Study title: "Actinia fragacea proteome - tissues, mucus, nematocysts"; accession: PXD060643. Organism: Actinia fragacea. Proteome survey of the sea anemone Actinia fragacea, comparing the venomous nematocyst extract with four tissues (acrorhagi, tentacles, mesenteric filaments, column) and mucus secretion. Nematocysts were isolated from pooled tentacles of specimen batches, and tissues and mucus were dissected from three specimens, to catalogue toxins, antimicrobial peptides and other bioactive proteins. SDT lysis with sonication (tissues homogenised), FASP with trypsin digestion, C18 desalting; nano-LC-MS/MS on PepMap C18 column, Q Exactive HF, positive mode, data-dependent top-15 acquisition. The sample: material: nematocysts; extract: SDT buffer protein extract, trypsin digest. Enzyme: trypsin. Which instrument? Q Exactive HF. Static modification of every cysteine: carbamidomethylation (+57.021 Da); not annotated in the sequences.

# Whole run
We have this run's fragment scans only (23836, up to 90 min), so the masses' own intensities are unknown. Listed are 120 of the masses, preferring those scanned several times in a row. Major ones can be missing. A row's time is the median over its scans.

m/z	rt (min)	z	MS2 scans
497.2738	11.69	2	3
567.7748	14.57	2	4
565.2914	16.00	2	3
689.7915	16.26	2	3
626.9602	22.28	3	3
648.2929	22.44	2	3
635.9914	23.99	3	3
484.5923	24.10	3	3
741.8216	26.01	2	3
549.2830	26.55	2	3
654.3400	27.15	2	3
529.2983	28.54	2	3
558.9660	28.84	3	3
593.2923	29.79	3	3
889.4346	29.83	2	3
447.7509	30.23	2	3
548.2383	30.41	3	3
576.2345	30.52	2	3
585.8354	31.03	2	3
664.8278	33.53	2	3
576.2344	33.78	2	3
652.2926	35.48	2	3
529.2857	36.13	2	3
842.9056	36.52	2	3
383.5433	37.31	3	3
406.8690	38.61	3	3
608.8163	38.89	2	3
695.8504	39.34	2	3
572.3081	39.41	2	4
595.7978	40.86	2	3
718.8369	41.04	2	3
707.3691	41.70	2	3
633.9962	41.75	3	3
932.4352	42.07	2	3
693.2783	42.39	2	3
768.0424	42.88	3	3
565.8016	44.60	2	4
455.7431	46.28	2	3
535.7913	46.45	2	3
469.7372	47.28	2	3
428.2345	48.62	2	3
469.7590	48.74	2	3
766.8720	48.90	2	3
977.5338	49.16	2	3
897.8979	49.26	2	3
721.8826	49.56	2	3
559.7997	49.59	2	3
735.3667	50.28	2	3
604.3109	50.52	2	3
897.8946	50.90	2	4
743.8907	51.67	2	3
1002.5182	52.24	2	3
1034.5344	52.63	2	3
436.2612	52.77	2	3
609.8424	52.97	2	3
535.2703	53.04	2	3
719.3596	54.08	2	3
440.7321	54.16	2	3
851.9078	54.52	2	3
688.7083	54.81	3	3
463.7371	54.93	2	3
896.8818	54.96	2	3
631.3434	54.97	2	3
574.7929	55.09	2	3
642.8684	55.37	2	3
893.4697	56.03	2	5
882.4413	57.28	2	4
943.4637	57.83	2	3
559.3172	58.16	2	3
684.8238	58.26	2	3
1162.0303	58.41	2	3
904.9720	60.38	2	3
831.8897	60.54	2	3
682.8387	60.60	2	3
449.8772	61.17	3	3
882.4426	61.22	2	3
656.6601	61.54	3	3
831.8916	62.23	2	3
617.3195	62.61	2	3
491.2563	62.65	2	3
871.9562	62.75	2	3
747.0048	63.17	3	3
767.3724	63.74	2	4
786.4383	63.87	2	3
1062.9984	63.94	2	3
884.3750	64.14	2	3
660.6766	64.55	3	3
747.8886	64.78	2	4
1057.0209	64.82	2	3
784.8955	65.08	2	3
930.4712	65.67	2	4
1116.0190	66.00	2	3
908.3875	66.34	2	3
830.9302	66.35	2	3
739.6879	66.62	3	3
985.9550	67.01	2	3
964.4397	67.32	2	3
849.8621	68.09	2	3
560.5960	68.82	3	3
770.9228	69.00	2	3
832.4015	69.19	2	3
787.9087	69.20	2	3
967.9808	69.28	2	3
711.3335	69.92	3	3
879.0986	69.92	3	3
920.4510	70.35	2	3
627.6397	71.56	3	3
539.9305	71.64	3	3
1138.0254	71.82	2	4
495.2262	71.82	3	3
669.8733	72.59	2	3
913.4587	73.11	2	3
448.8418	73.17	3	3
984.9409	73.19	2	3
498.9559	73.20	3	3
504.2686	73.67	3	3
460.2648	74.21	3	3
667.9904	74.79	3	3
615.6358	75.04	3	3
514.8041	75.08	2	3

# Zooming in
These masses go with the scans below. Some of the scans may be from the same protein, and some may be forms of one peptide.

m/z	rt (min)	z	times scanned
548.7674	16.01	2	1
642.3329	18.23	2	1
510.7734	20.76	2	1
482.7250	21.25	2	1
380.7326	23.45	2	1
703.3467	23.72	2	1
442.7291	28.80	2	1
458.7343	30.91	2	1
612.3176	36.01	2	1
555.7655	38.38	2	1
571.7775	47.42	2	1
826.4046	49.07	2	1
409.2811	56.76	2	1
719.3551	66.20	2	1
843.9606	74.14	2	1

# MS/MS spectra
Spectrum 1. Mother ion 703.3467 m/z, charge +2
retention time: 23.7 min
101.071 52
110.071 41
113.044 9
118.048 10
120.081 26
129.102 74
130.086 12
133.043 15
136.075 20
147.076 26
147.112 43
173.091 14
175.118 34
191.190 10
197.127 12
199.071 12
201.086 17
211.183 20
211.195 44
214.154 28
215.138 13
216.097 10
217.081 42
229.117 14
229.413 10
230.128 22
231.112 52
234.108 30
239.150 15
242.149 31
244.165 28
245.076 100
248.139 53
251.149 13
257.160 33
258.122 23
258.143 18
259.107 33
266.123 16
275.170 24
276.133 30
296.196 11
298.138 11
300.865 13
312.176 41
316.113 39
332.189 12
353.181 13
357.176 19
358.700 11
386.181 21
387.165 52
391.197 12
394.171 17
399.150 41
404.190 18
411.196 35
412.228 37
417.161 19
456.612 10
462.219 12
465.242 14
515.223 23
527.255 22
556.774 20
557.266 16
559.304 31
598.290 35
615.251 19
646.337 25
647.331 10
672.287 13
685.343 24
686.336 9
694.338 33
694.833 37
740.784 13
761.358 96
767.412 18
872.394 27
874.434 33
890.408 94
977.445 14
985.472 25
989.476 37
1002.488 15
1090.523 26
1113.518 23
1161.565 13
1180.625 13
Matched peaks: 761.358 y6; 129.102 y1-H2O; 248.139 a2; 387.165 b3-NH3; 101.071 a1; 147.112 y1; 110.071 imm H; 694.833 p-NH3 2+; 412.228 y3; 598.290 y5; 259.107 b2-NH3; 257.160 y2-H2O; 694.338 p-H2O 2+; 874.434 y7; 276.133 b2; 120.081 imm F; 985.472 y8-NH3; 275.170 y2; 258.122 b2-H2O; 515.223 b4-NH3; 527.255 y4; 386.181 b3-H2O; 556.774 y9-H2O 2+; 136.075 imm Y; 258.143 y2-NH3; 404.190 b3; 1002.488 y8; 130.086 y1-NH3
Leading candidate: QFQQLYADHQK
ID confidence: 99%
Source protein: Caprin-1-like (LOC116302796, A0A6P8IND7, Actinia tenebrosa)

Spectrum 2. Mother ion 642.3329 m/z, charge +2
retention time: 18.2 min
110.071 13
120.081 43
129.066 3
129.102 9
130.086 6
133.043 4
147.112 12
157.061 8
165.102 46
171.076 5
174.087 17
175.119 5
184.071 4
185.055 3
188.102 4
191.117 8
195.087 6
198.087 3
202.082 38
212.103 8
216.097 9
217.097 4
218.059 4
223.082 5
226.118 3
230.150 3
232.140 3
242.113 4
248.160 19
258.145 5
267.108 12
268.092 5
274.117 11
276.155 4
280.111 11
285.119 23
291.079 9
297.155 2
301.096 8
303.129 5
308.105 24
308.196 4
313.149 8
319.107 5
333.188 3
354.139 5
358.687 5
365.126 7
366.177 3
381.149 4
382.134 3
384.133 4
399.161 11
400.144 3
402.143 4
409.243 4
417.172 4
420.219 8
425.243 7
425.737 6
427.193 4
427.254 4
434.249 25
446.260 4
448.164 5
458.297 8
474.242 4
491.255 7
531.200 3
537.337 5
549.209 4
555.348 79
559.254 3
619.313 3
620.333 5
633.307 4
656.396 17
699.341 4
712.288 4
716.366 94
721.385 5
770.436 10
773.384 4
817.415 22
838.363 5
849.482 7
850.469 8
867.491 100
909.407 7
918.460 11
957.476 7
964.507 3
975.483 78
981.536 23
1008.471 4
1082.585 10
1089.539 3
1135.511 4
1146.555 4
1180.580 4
Matched peaks: 867.491 y8; 555.348 y5; 202.082 b2; 434.249 y8 2+; 285.119 b3-H2O; 981.536 y9; 248.160 y2; 656.396 y6; 174.087 a2; 147.112 y1; 399.161 b4-H2O; 1082.585 y10; 770.436 y7; 216.097 internal TN; 129.102 y1-H2O; 212.103 internal NP; 850.469 y8-NH3; 458.297 y4; 313.149 internal TNP; 425.243 y8-H2O 2+; 849.482 y8-H2O; 130.086 y1-NH3; 425.737 y8-NH3 2+; 303.129 b3; 537.337 y5-H2O; 712.288 b7-NH3; 184.071 b2-H2O; 308.196 internal PPI; 188.102 internal TN-CO; 417.172 b4; 409.243 internal TPPI; 427.193 internal TNPN; 400.144 b4-NH3; 185.055 b2-NH3; 230.150 y2-H2O; 964.507 y9-NH3; 198.087 internal TN-H2O
Leading candidate: NSTNPNTPPITK
ID confidence: 99%
Source protein: Uncharacterized protein LOC116306451 (LOC116306451, A0A6P8J2T4, Actinia tenebrosa)
Probably co-isolated: FCGTTPQASTGR, 2+, precursor 641.80. Ions: 175.119 y1; 232.140 y2; 308.105 b2; 333.188 y3; 365.126 b3; 420.219 y4; 491.255 y5; 619.313 y6; 716.366 y7; 817.415 y8; 918.460 y9; 975.483 y10; 1135.511 y11

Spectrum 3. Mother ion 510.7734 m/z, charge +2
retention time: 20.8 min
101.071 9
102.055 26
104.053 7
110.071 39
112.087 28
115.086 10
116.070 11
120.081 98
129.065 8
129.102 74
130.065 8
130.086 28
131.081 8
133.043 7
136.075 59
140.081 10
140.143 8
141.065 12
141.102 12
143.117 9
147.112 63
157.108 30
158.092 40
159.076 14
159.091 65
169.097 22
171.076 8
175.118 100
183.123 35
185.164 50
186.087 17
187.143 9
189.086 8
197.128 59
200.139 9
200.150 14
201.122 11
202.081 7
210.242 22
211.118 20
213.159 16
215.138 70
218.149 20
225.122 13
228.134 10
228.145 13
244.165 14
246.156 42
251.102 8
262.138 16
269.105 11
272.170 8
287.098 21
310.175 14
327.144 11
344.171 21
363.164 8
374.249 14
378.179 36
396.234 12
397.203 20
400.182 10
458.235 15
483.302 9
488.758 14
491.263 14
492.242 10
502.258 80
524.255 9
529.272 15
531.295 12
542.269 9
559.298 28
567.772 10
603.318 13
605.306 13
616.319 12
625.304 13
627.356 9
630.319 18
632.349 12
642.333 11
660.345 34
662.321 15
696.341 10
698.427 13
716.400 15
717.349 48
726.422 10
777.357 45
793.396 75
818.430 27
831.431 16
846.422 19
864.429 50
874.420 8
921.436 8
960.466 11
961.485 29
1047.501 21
Matched peaks: 175.118 y1; 502.258 p-NH3 2+; 793.396 y6; 159.091 imm W; 136.075 imm Y; 864.429 y7; 158.092 y1-NH3; 660.345 b6; 157.108 y1-H2O; 559.298 b5; 112.087 imm R-NH3; 818.430 a7; 344.171 y2-NH3; 211.118 b2-NH3; 397.203 y6 2+; 846.422 b7; 200.150 a2; 228.145 b2; 625.304 y4; 396.234 b4; 632.349 a6; 642.333 b6-H2O; 696.341 y5; 542.269 b5-NH3
Leading candidate: RAPAYTWR
ID confidence: 99%
Source protein: procollagen-proline 3-dioxygenase (LOC116308765, A0A6P8J5V7, Actinia tenebrosa)
Probably co-isolated: TGFSTAPDAR, 2+, precursor 511.75. Ions: 159.076 b2; 246.156 y2; 458.235 y4; 529.272 y5; 630.319 y6; 717.349 y7; 921.436 y9

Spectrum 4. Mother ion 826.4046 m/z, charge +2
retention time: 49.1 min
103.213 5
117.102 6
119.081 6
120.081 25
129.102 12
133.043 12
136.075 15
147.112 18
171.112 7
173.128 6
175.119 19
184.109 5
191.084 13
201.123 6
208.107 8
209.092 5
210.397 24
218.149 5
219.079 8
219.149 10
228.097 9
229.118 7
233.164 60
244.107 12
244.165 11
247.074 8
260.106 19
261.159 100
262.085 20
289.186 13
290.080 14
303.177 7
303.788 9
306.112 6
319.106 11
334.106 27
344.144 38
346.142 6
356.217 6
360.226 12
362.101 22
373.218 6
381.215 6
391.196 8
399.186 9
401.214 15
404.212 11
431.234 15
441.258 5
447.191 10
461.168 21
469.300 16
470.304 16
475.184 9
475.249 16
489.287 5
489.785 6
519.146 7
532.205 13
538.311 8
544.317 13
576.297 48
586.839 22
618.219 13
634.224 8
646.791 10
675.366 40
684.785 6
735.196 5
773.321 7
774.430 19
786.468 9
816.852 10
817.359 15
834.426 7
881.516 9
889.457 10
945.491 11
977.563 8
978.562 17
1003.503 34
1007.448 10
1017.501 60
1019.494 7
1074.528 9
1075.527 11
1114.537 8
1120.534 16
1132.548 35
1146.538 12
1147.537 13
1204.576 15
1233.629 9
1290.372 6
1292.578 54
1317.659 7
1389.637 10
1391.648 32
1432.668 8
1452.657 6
Matched peaks: 261.159 b2; 233.164 a2; 1292.578 y12; 576.297 y6; 675.366 y7; 1132.548 y11; 1003.503 y10; 1391.648 y13; 120.081 imm F; 774.430 y8; 147.112 y1; 475.249 y5; 289.186 y3; 133.043 imm C(cam); 360.226 b3; 129.102 y1-H2O; 404.212 y4; 646.791 y12 2+; 889.457 y9; 1114.537 y11-H2O; 519.146 internal CEND; 201.123 y2-NH3; 218.149 y2
Leading candidate: LFVCENDVVTADAAK
ID confidence: 99%
Source protein: Nucleoredoxin (LOC116296867, A0A6P8HWQ9, Actinia tenebrosa)
Probably co-isolated: SMDLEECQIIQQR, 2+, precursor 825.38. Ions: 175.119 y1; 219.079 b2; 303.177 y2; 334.106 b3; 431.234 y3; 447.191 b4; 544.317 y4; 945.491 y7; 1074.528 y8

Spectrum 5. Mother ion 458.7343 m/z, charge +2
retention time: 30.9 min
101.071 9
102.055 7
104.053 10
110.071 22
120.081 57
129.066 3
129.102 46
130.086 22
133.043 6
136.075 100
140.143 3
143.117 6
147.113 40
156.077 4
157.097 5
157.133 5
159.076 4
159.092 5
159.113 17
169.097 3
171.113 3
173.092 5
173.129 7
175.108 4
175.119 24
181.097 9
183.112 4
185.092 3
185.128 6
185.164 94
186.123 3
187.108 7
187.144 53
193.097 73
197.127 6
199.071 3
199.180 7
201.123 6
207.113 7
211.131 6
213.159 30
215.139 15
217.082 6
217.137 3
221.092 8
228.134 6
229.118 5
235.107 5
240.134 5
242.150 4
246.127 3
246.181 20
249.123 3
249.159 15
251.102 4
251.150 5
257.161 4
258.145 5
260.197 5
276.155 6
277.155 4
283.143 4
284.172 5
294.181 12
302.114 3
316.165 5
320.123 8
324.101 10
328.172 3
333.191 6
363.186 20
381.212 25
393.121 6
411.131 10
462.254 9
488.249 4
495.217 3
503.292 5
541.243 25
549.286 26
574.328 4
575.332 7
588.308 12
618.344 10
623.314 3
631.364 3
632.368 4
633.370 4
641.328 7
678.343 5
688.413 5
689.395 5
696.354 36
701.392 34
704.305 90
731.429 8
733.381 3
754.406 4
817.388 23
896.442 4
Matched peaks: 136.075 imm Y; 185.164 a2; 704.305 y5; 120.081 imm F; 129.102 y1-H2O; 147.113 y1; 213.159 b2; 541.243 y4; 381.212 y3; 817.388 y6; 130.086 y1-NH3; 294.181 y2; 411.131 internal YCS; 133.043 imm C(cam); 393.121 internal YCS-H2O; 277.155 y2-NH3
Leading candidate: VIYCSFK
ID confidence: 99%
Source protein: Uncharacterized protein LOC116306451 (LOC116306451, A0A6P8J2T4, Actinia tenebrosa)

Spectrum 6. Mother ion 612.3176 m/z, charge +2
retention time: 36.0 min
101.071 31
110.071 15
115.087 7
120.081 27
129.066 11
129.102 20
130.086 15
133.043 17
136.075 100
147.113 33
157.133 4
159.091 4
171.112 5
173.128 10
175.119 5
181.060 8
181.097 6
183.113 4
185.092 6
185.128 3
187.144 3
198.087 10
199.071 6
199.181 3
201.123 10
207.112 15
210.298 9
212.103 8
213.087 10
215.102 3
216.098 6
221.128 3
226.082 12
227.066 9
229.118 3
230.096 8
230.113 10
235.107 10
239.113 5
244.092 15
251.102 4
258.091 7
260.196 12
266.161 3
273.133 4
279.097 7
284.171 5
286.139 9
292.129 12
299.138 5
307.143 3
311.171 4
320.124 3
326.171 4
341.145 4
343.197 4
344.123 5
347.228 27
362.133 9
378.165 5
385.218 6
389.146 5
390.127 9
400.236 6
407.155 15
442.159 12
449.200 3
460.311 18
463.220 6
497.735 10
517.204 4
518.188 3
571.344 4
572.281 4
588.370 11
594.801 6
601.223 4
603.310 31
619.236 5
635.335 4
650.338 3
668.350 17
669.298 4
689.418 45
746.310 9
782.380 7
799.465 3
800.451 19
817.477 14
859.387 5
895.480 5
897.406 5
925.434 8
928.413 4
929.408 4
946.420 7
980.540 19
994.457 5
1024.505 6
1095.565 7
Matched peaks: 136.075 imm Y; 689.418 y6; 147.113 y1; 603.310 p-H2O 2+; 101.071 a1; 347.228 y3; 129.102 y1-H2O; 980.540 y8; 800.451 y7-NH3; 460.311 y4; 130.086 y1-NH3; 244.092 b2; 407.155 b3; 817.477 y7; 260.196 y2; 226.082 b2-H2O; 292.129 internal YQ; 588.370 y5; 173.128 internal LS-CO; 201.123 internal LS; 230.113 internal QT; 227.066 b2-NH3; 390.127 b3-NH3; 746.310 b6-H2O; 212.103 internal QT-H2O; 1095.565 y9; 946.420 b8-H2O; 279.097 internal DY; 400.236 y7-H2O 2+; 216.098 a2; 389.146 b3-H2O; 619.236 b5-NH3; 859.387 b7-H2O; 517.204 b4-H2O; 183.113 internal LS-H2O; 343.197 internal TQL; 571.344 y5-NH3; 251.102 internal DY-CO; 518.188 b4-NH3; 799.465 y7-H2O
Leading candidate: QDYQTQLSLK
ID confidence: 99%
Source protein: Anoctamin (LOC116295775, A0A6P8I3S9, Actinia tenebrosa)
Probably co-isolated: LDPDLYQACK, 2+, precursor 611.79. Ions: 229.118 b2; 307.143 y2; 326.171 b3; 669.298 y5; 782.380 y6; 897.406 y7; 994.457 y8

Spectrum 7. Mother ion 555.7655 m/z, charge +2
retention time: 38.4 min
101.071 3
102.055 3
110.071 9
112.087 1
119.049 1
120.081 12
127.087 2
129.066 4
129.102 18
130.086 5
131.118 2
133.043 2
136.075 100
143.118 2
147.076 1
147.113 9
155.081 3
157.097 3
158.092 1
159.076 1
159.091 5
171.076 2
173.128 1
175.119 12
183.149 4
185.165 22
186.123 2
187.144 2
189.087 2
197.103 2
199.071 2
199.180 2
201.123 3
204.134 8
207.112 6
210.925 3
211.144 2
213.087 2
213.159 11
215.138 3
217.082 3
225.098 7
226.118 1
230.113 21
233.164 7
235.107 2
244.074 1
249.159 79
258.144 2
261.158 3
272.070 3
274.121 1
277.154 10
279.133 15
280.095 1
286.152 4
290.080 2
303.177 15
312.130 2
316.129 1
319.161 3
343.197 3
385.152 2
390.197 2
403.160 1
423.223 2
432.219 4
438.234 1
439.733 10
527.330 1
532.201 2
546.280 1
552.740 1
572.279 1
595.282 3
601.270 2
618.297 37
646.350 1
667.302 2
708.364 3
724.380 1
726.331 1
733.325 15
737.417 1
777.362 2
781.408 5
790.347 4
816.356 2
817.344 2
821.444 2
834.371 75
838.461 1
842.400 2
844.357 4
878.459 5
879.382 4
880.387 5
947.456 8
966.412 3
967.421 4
Matched peaks: 136.075 imm Y; 249.159 a2; 834.371 y6; 618.297 y4; 303.177 y2; 733.325 y5; 175.119 y1; 277.154 b2; 947.456 y7; 159.091 imm W; 432.219 y3; 286.152 y2-NH3; 102.055 imm E; 215.138 internal IT; 217.082 internal TD; 101.071 imm Q; 189.087 internal TD-CO; 187.144 internal IT-CO; 816.356 y6-H2O; 817.344 y6-NH3; 601.270 y4-NH3; 532.201 internal TDWE; 385.152 internal TDW-H2O; 199.071 internal TD-H2O; 403.160 internal TDW; 112.087 imm R-NH3; 158.092 y1-NH3; 316.129 internal WE
Leading candidate: YITDWEQR
ID confidence: 99%
Source protein: Uncharacterized protein LOC116306451 (LOC116306451, A0A6P8J2T4, Actinia tenebrosa)

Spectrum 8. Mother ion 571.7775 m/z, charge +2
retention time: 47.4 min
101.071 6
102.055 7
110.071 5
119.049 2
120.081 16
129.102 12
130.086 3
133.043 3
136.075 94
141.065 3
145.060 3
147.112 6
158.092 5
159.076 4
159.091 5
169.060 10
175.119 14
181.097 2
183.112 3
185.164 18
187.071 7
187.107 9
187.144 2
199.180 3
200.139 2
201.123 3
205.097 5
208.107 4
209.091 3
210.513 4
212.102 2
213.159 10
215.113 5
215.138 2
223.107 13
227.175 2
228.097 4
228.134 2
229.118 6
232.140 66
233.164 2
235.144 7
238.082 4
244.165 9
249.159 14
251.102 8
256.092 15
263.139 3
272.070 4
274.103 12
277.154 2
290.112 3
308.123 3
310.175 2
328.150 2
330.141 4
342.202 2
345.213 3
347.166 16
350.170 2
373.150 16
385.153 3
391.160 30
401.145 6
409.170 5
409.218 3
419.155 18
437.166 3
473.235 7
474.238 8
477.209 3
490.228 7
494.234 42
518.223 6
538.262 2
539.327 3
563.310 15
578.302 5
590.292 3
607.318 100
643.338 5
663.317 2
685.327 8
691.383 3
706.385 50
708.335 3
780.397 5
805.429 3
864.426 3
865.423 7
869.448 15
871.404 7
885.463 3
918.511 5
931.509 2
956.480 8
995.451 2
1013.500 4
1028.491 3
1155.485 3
Matched peaks: 607.318 y5; 136.075 imm Y; 232.140 y2; 706.385 y6; 494.234 y4; 185.164 internal VL-CO; 419.155 b4-H2O; 120.081 imm F; 347.166 y3; 256.092 b3-H2O; 869.448 y7; 175.119 y1; 223.107 internal SY-CO; 274.103 b3; 213.159 internal VL; 169.060 b2-H2O; 251.102 internal SY; 956.480 y8; 187.071 b2; 102.055 a1; 235.144 internal YV-CO; 518.223 b5-H2O; 158.092 y1-NH3; 409.170 a4; 215.113 y2-NH3; 1013.500 y9; 159.076 a2; 330.141 y3-NH3; 290.112 internal GSY-H2O; 477.209 y4-NH3; 263.139 internal YV; 437.166 b4; 308.123 internal GSY; 590.292 y5-NH3; 145.060 internal GS; 350.170 internal SYV
Leading candidate: EGSYVLFDGR
ID confidence: 99%
Source protein: Uncharacterized protein LOC116295210 (LOC116295210, A0A6P8HR35, Actinia tenebrosa)
Probably co-isolated: QPLNINAAFR, 2+, precursor 572.32. Ions: 578.302 y5; 691.383 y6; 805.429 y7; 918.511 y8

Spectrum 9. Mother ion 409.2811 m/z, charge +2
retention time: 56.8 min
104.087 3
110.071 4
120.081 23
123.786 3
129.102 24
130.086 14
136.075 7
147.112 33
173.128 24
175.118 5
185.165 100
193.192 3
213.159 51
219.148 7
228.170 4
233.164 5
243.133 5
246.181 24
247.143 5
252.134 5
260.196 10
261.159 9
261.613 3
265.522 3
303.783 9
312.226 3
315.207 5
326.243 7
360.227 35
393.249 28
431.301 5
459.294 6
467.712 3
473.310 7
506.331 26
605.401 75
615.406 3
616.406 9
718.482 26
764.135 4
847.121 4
Matched peaks: 185.165 a2; 605.401 y5; 213.159 b2; 360.227 internal VLF; 147.112 y1; 393.249 y3; 718.482 y6; 506.331 y4; 246.181 y2; 129.102 y1-H2O; 120.081 imm F; 130.086 y1-NH3; 261.159 internal LF; 219.148 internal FV-CO; 326.243 internal LVL; 473.310 internal LVLF; 459.294 internal VLFV; 233.164 internal LF-CO; 247.143 internal FV; 228.170 y2-H2O; 312.226 b3
Leading candidate: VLVLFVK
ID confidence: 99%
Source protein: Uncharacterized protein LOC116295210 (LOC116295210, A0A6P8HR35, Actinia tenebrosa)

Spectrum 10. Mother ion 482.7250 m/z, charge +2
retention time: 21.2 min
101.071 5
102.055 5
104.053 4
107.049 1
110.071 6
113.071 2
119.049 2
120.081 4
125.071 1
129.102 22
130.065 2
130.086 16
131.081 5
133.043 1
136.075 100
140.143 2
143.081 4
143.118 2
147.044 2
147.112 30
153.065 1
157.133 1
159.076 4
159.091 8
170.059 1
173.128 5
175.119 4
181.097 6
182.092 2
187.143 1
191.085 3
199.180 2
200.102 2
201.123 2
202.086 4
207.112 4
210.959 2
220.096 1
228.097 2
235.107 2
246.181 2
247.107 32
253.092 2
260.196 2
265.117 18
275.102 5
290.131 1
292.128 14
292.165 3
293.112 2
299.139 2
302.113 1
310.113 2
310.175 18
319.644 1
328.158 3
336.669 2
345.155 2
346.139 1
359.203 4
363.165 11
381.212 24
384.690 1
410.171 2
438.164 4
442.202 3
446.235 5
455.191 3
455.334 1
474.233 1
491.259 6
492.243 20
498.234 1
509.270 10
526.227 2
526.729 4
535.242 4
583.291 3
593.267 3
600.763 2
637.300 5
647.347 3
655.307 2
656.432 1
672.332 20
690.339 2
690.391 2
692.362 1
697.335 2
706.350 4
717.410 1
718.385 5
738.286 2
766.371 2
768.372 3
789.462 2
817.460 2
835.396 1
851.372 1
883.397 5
Matched peaks: 136.075 imm Y; 147.112 y1; 381.212 y3; 129.102 y1-H2O; 672.332 y5; 492.243 y4-NH3; 310.175 y2; 265.117 a2; 130.086 y1-NH3; 292.128 internal YQ; 363.165 internal YQA; 509.270 y4; 491.259 y4-H2O; 101.071 imm Q; 102.055 a1; 275.102 b2-H2O; 438.164 b3-H2O; 207.112 internal AY-CO; 455.191 internal YYQ; 328.158 y5-NH3 2+; 292.165 y2-H2O; 655.307 y5-NH3; 200.102 internal QA; 293.112 b2; 336.669 y5 2+; 235.107 internal AY; 526.227 internal YYQA; 835.396 y6
Leading candidate: EYYQAYK
ID confidence: 99%
Source protein: procollagen-proline 3-dioxygenase (LOC116308765, A0A6P8J5V7, Actinia tenebrosa)

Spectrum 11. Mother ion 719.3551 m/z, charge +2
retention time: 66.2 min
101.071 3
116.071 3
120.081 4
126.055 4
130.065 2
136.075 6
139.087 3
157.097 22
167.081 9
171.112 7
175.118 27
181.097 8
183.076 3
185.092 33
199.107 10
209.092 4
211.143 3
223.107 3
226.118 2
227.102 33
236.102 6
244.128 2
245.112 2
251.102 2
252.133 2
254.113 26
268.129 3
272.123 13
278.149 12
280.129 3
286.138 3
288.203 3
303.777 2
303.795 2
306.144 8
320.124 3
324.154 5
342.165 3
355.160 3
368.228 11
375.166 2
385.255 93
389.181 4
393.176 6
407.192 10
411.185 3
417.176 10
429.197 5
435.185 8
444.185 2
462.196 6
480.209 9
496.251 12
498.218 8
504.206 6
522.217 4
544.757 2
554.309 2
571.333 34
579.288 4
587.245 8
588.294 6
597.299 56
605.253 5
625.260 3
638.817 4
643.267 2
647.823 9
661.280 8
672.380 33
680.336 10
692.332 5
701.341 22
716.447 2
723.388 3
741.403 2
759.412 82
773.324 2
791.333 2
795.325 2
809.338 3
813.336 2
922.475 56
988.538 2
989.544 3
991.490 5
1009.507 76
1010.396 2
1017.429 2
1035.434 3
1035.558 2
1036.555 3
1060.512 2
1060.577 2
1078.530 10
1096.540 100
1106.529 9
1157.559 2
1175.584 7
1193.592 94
Matched peaks: 1096.540 y9; 1193.592 y10; 385.255 y3; 759.412 y6; 1009.507 y8; 922.475 y7; 597.299 y10 2+; 571.333 y4; 227.102 b2-H2O; 185.092 internal PS; 672.380 y5; 175.118 y1; 254.113 internal PSS-H2O; 157.097 internal PS-CO; 272.123 internal PSS; 496.251 y8-H2O 2+; 368.228 y3-NH3; 1078.530 y9-H2O; 199.107 internal TP; 167.081 internal PS-H2O; 647.823 y11 2+; 435.185 internal PSSY; 661.280 b6-H2O; 498.218 b5-H2O; 181.097 internal TP-H2O; 1175.584 y10-H2O; 171.112 internal TP-CO; 588.294 y10-H2O 2+; 136.075 imm Y; 991.490 y8-H2O; 324.154 b3-H2O; 429.197 b4; 638.817 y11-H2O 2+; 522.217 internal PSSYS; 211.143 internal PI; 1035.434 b9-H2O; 288.203 y2; 116.071 a1; 286.138 internal TPS; 342.165 b3; 411.185 b4-H2O; 223.107 internal SY-CO; 268.129 internal TPS-H2O; 375.166 internal STW; 251.102 internal SY; 245.112 b2; 741.403 y6-H2O; 554.309 y4-NH3
Leading candidate: [Acetyl]-TTPSSYSTWPIR
ID confidence: 99%
Source protein: Uncharacterized protein LOC116306451 (LOC116306451, A0A6P8J2T4, Actinia tenebrosa)

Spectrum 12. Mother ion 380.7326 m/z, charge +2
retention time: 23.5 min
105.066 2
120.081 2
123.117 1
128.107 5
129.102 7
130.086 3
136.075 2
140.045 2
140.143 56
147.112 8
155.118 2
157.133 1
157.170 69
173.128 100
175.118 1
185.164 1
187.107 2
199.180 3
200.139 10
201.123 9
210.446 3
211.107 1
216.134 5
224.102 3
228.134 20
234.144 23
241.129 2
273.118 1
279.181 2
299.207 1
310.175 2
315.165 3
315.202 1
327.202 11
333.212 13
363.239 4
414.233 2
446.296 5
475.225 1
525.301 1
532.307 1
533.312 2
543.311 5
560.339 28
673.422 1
Matched peaks: 173.128 a2; 560.339 y5; 234.144 y2; 228.134 internal IN; 333.212 y3; 327.202 internal NLV; 200.139 internal IN-CO; 201.123 b2; 147.112 y1; 129.102 y1-H2O; 446.296 y4; 543.311 y5-NH3; 216.134 y2-H2O; 315.165 b3; 130.086 y1-NH3; 414.233 internal NLVS; 187.107 internal VS; 673.422 y6; 315.202 y3-H2O
Leading candidate: SINLVSK
ID confidence: 99%
Source protein: procollagen-proline 3-dioxygenase (LOC116308765, A0A6P8J5V7, Actinia tenebrosa)

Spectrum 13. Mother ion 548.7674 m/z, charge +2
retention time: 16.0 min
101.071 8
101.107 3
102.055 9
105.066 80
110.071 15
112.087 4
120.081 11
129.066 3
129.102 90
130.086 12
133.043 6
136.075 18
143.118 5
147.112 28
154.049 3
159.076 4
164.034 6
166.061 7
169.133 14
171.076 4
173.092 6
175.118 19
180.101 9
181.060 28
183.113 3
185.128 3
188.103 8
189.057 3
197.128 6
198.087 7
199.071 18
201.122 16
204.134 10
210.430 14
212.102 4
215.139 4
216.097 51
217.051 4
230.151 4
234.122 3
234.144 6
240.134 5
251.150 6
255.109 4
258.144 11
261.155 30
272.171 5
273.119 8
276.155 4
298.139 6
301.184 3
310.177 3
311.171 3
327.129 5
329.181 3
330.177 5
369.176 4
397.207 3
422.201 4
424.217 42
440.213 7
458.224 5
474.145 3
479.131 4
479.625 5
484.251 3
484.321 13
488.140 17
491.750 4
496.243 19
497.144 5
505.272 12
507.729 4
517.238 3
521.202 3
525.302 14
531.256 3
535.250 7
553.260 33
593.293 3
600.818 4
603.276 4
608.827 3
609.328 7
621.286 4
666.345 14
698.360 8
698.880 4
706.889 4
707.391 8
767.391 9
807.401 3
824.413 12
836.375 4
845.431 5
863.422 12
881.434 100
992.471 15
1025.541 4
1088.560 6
Matched peaks: 881.434 y8; 129.102 y1-H2O; 216.097 b2; 147.112 y1; 199.071 b2-NH3; 136.075 imm Y; 525.302 y4; 130.086 y1-NH3; 863.422 y8-H2O; 824.413 y7; 188.103 a2; 101.071 a1; 273.119 b3; 198.087 b2-H2O; 255.109 b3-H2O; 397.207 y3; 101.107 imm K; 310.177 y2
Leading candidate: QSGSPDKSYK
ID confidence: 90%
Alternatives: SQGSPDKSYK, probability 10%
The peaks leave doubt about the order of one residue pair.
Source protein: Uncharacterized protein LOC116306451 (LOC116306451, A0A6P8J2T4, Actinia tenebrosa)

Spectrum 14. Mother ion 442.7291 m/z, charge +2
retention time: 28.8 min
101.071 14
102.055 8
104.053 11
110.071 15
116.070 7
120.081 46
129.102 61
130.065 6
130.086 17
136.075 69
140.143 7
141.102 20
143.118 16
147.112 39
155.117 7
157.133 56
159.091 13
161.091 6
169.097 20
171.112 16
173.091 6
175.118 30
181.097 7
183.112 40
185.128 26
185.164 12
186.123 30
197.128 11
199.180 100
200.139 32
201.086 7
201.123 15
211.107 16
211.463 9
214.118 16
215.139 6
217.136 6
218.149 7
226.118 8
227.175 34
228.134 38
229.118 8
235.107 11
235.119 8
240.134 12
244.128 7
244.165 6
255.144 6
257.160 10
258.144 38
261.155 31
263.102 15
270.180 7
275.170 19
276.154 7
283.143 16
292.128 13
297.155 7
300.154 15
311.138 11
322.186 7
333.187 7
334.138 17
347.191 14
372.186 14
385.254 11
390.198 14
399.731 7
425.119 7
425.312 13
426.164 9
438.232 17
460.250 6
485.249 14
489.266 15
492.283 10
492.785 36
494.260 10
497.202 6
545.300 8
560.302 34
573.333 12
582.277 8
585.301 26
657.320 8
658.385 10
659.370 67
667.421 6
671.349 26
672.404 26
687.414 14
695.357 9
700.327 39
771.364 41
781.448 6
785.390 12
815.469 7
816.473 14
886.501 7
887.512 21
Matched peaks: 136.075 imm Y; 129.102 y1-H2O; 157.133 a2; 120.081 imm F; 771.364 y6; 147.112 y1; 700.327 y5; 258.144 y2-NH3; 585.301 y4; 185.128 b2; 275.170 y2; 130.086 y1-NH3; 334.138 internal ADF; 438.232 y3; 300.154 b3; 101.071 imm Q; 257.160 y2-H2O; 426.164 internal DFY; 497.202 internal ADFY
Leading candidate: LADFYQK
ID confidence: 99%
Source protein: Nucleoredoxin (LOC116296867, A0A6P8HWQ9, Actinia tenebrosa)

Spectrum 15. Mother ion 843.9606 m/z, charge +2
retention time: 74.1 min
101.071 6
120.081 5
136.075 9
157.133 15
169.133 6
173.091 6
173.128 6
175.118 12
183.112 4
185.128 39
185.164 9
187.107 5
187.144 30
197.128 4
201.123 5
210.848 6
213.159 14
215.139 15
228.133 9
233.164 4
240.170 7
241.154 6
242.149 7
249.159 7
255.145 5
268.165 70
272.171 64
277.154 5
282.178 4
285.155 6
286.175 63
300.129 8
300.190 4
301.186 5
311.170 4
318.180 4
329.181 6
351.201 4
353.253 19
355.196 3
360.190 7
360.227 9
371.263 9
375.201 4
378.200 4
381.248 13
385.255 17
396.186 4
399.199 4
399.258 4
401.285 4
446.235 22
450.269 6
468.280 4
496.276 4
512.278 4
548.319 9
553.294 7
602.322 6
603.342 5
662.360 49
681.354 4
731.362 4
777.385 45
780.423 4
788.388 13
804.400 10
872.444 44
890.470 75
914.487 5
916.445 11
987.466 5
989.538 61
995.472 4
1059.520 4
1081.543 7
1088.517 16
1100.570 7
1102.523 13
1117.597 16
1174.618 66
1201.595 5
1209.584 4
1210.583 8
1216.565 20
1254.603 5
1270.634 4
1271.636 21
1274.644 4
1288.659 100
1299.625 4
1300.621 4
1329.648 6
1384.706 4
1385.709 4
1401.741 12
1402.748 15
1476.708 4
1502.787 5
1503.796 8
Matched peaks: none
Leading candidate: unidentified

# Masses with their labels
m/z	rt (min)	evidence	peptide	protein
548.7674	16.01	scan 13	QSGSPDKSYK	Uncharacterized protein LOC116306451 (A0A6P8J2T4)
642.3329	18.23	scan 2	NSTNPNTPPITK	Uncharacterized protein LOC116306451 (A0A6P8J2T4)
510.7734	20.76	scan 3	RAPAYTWR	procollagen-proline 3-dioxygenase (A0A6P8J5V7)
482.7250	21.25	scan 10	EYYQAYK	procollagen-proline 3-dioxygenase (A0A6P8J5V7)
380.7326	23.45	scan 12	SINLVSK	procollagen-proline 3-dioxygenase (A0A6P8J5V7)
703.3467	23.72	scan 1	QFQQLYADHQK	Caprin-1-like (A0A6P8IND7)
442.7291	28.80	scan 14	LADFYQK	Nucleoredoxin (A0A6P8HWQ9)
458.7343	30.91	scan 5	VIYCSFK	Uncharacterized protein LOC116306451 (A0A6P8J2T4)
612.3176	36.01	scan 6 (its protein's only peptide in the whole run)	QDYQTQLSLK	Anoctamin (A0A6P8I3S9) (rests on one peptide)
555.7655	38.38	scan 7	YITDWEQR	Uncharacterized protein LOC116306451 (A0A6P8J2T4)
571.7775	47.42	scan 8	EGSYVLFDGR	Uncharacterized protein LOC116295210 (A0A6P8HR35)
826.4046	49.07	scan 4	LFVCENDVVTADAAK	Nucleoredoxin (A0A6P8HWQ9)
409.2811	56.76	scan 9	VLVLFVK	Uncharacterized protein LOC116295210 (A0A6P8HR35)
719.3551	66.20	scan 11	[Acetyl]-TTPSSYSTWPIR	Uncharacterized protein LOC116306451 (A0A6P8J2T4)
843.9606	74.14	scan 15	unknown	-

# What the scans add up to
- Scans 2, 5, 7, 11 and 13: 5 peptides of Uncharacterized protein LOC116306451 (LOC116306451, A0A6P8J2T4, Actinia tenebrosa). These scans cover residues 2-13, 72-83, 99-106, 127-133 and 268-277 of its 287 residues.
- Scans 3, 10 and 12: 3 peptides of procollagen-proline 3-dioxygenase (LOC116308765, A0A6P8J5V7, Actinia tenebrosa). These scans cover residues 230-236, 354-360 and 602-609 of its 716 residues.
- Scans 4 and 14: 2 peptides of Nucleoredoxin (LOC116296867, A0A6P8HWQ9, Actinia tenebrosa). These scans cover residues 51-57 and 383-397 of its 414 residues.
- Scans 8 and 9: 2 peptides of Uncharacterized protein LOC116295210 (LOC116295210, A0A6P8HR35, Actinia tenebrosa). These scans cover residues 4-10 and 76-85 of its 165 residues.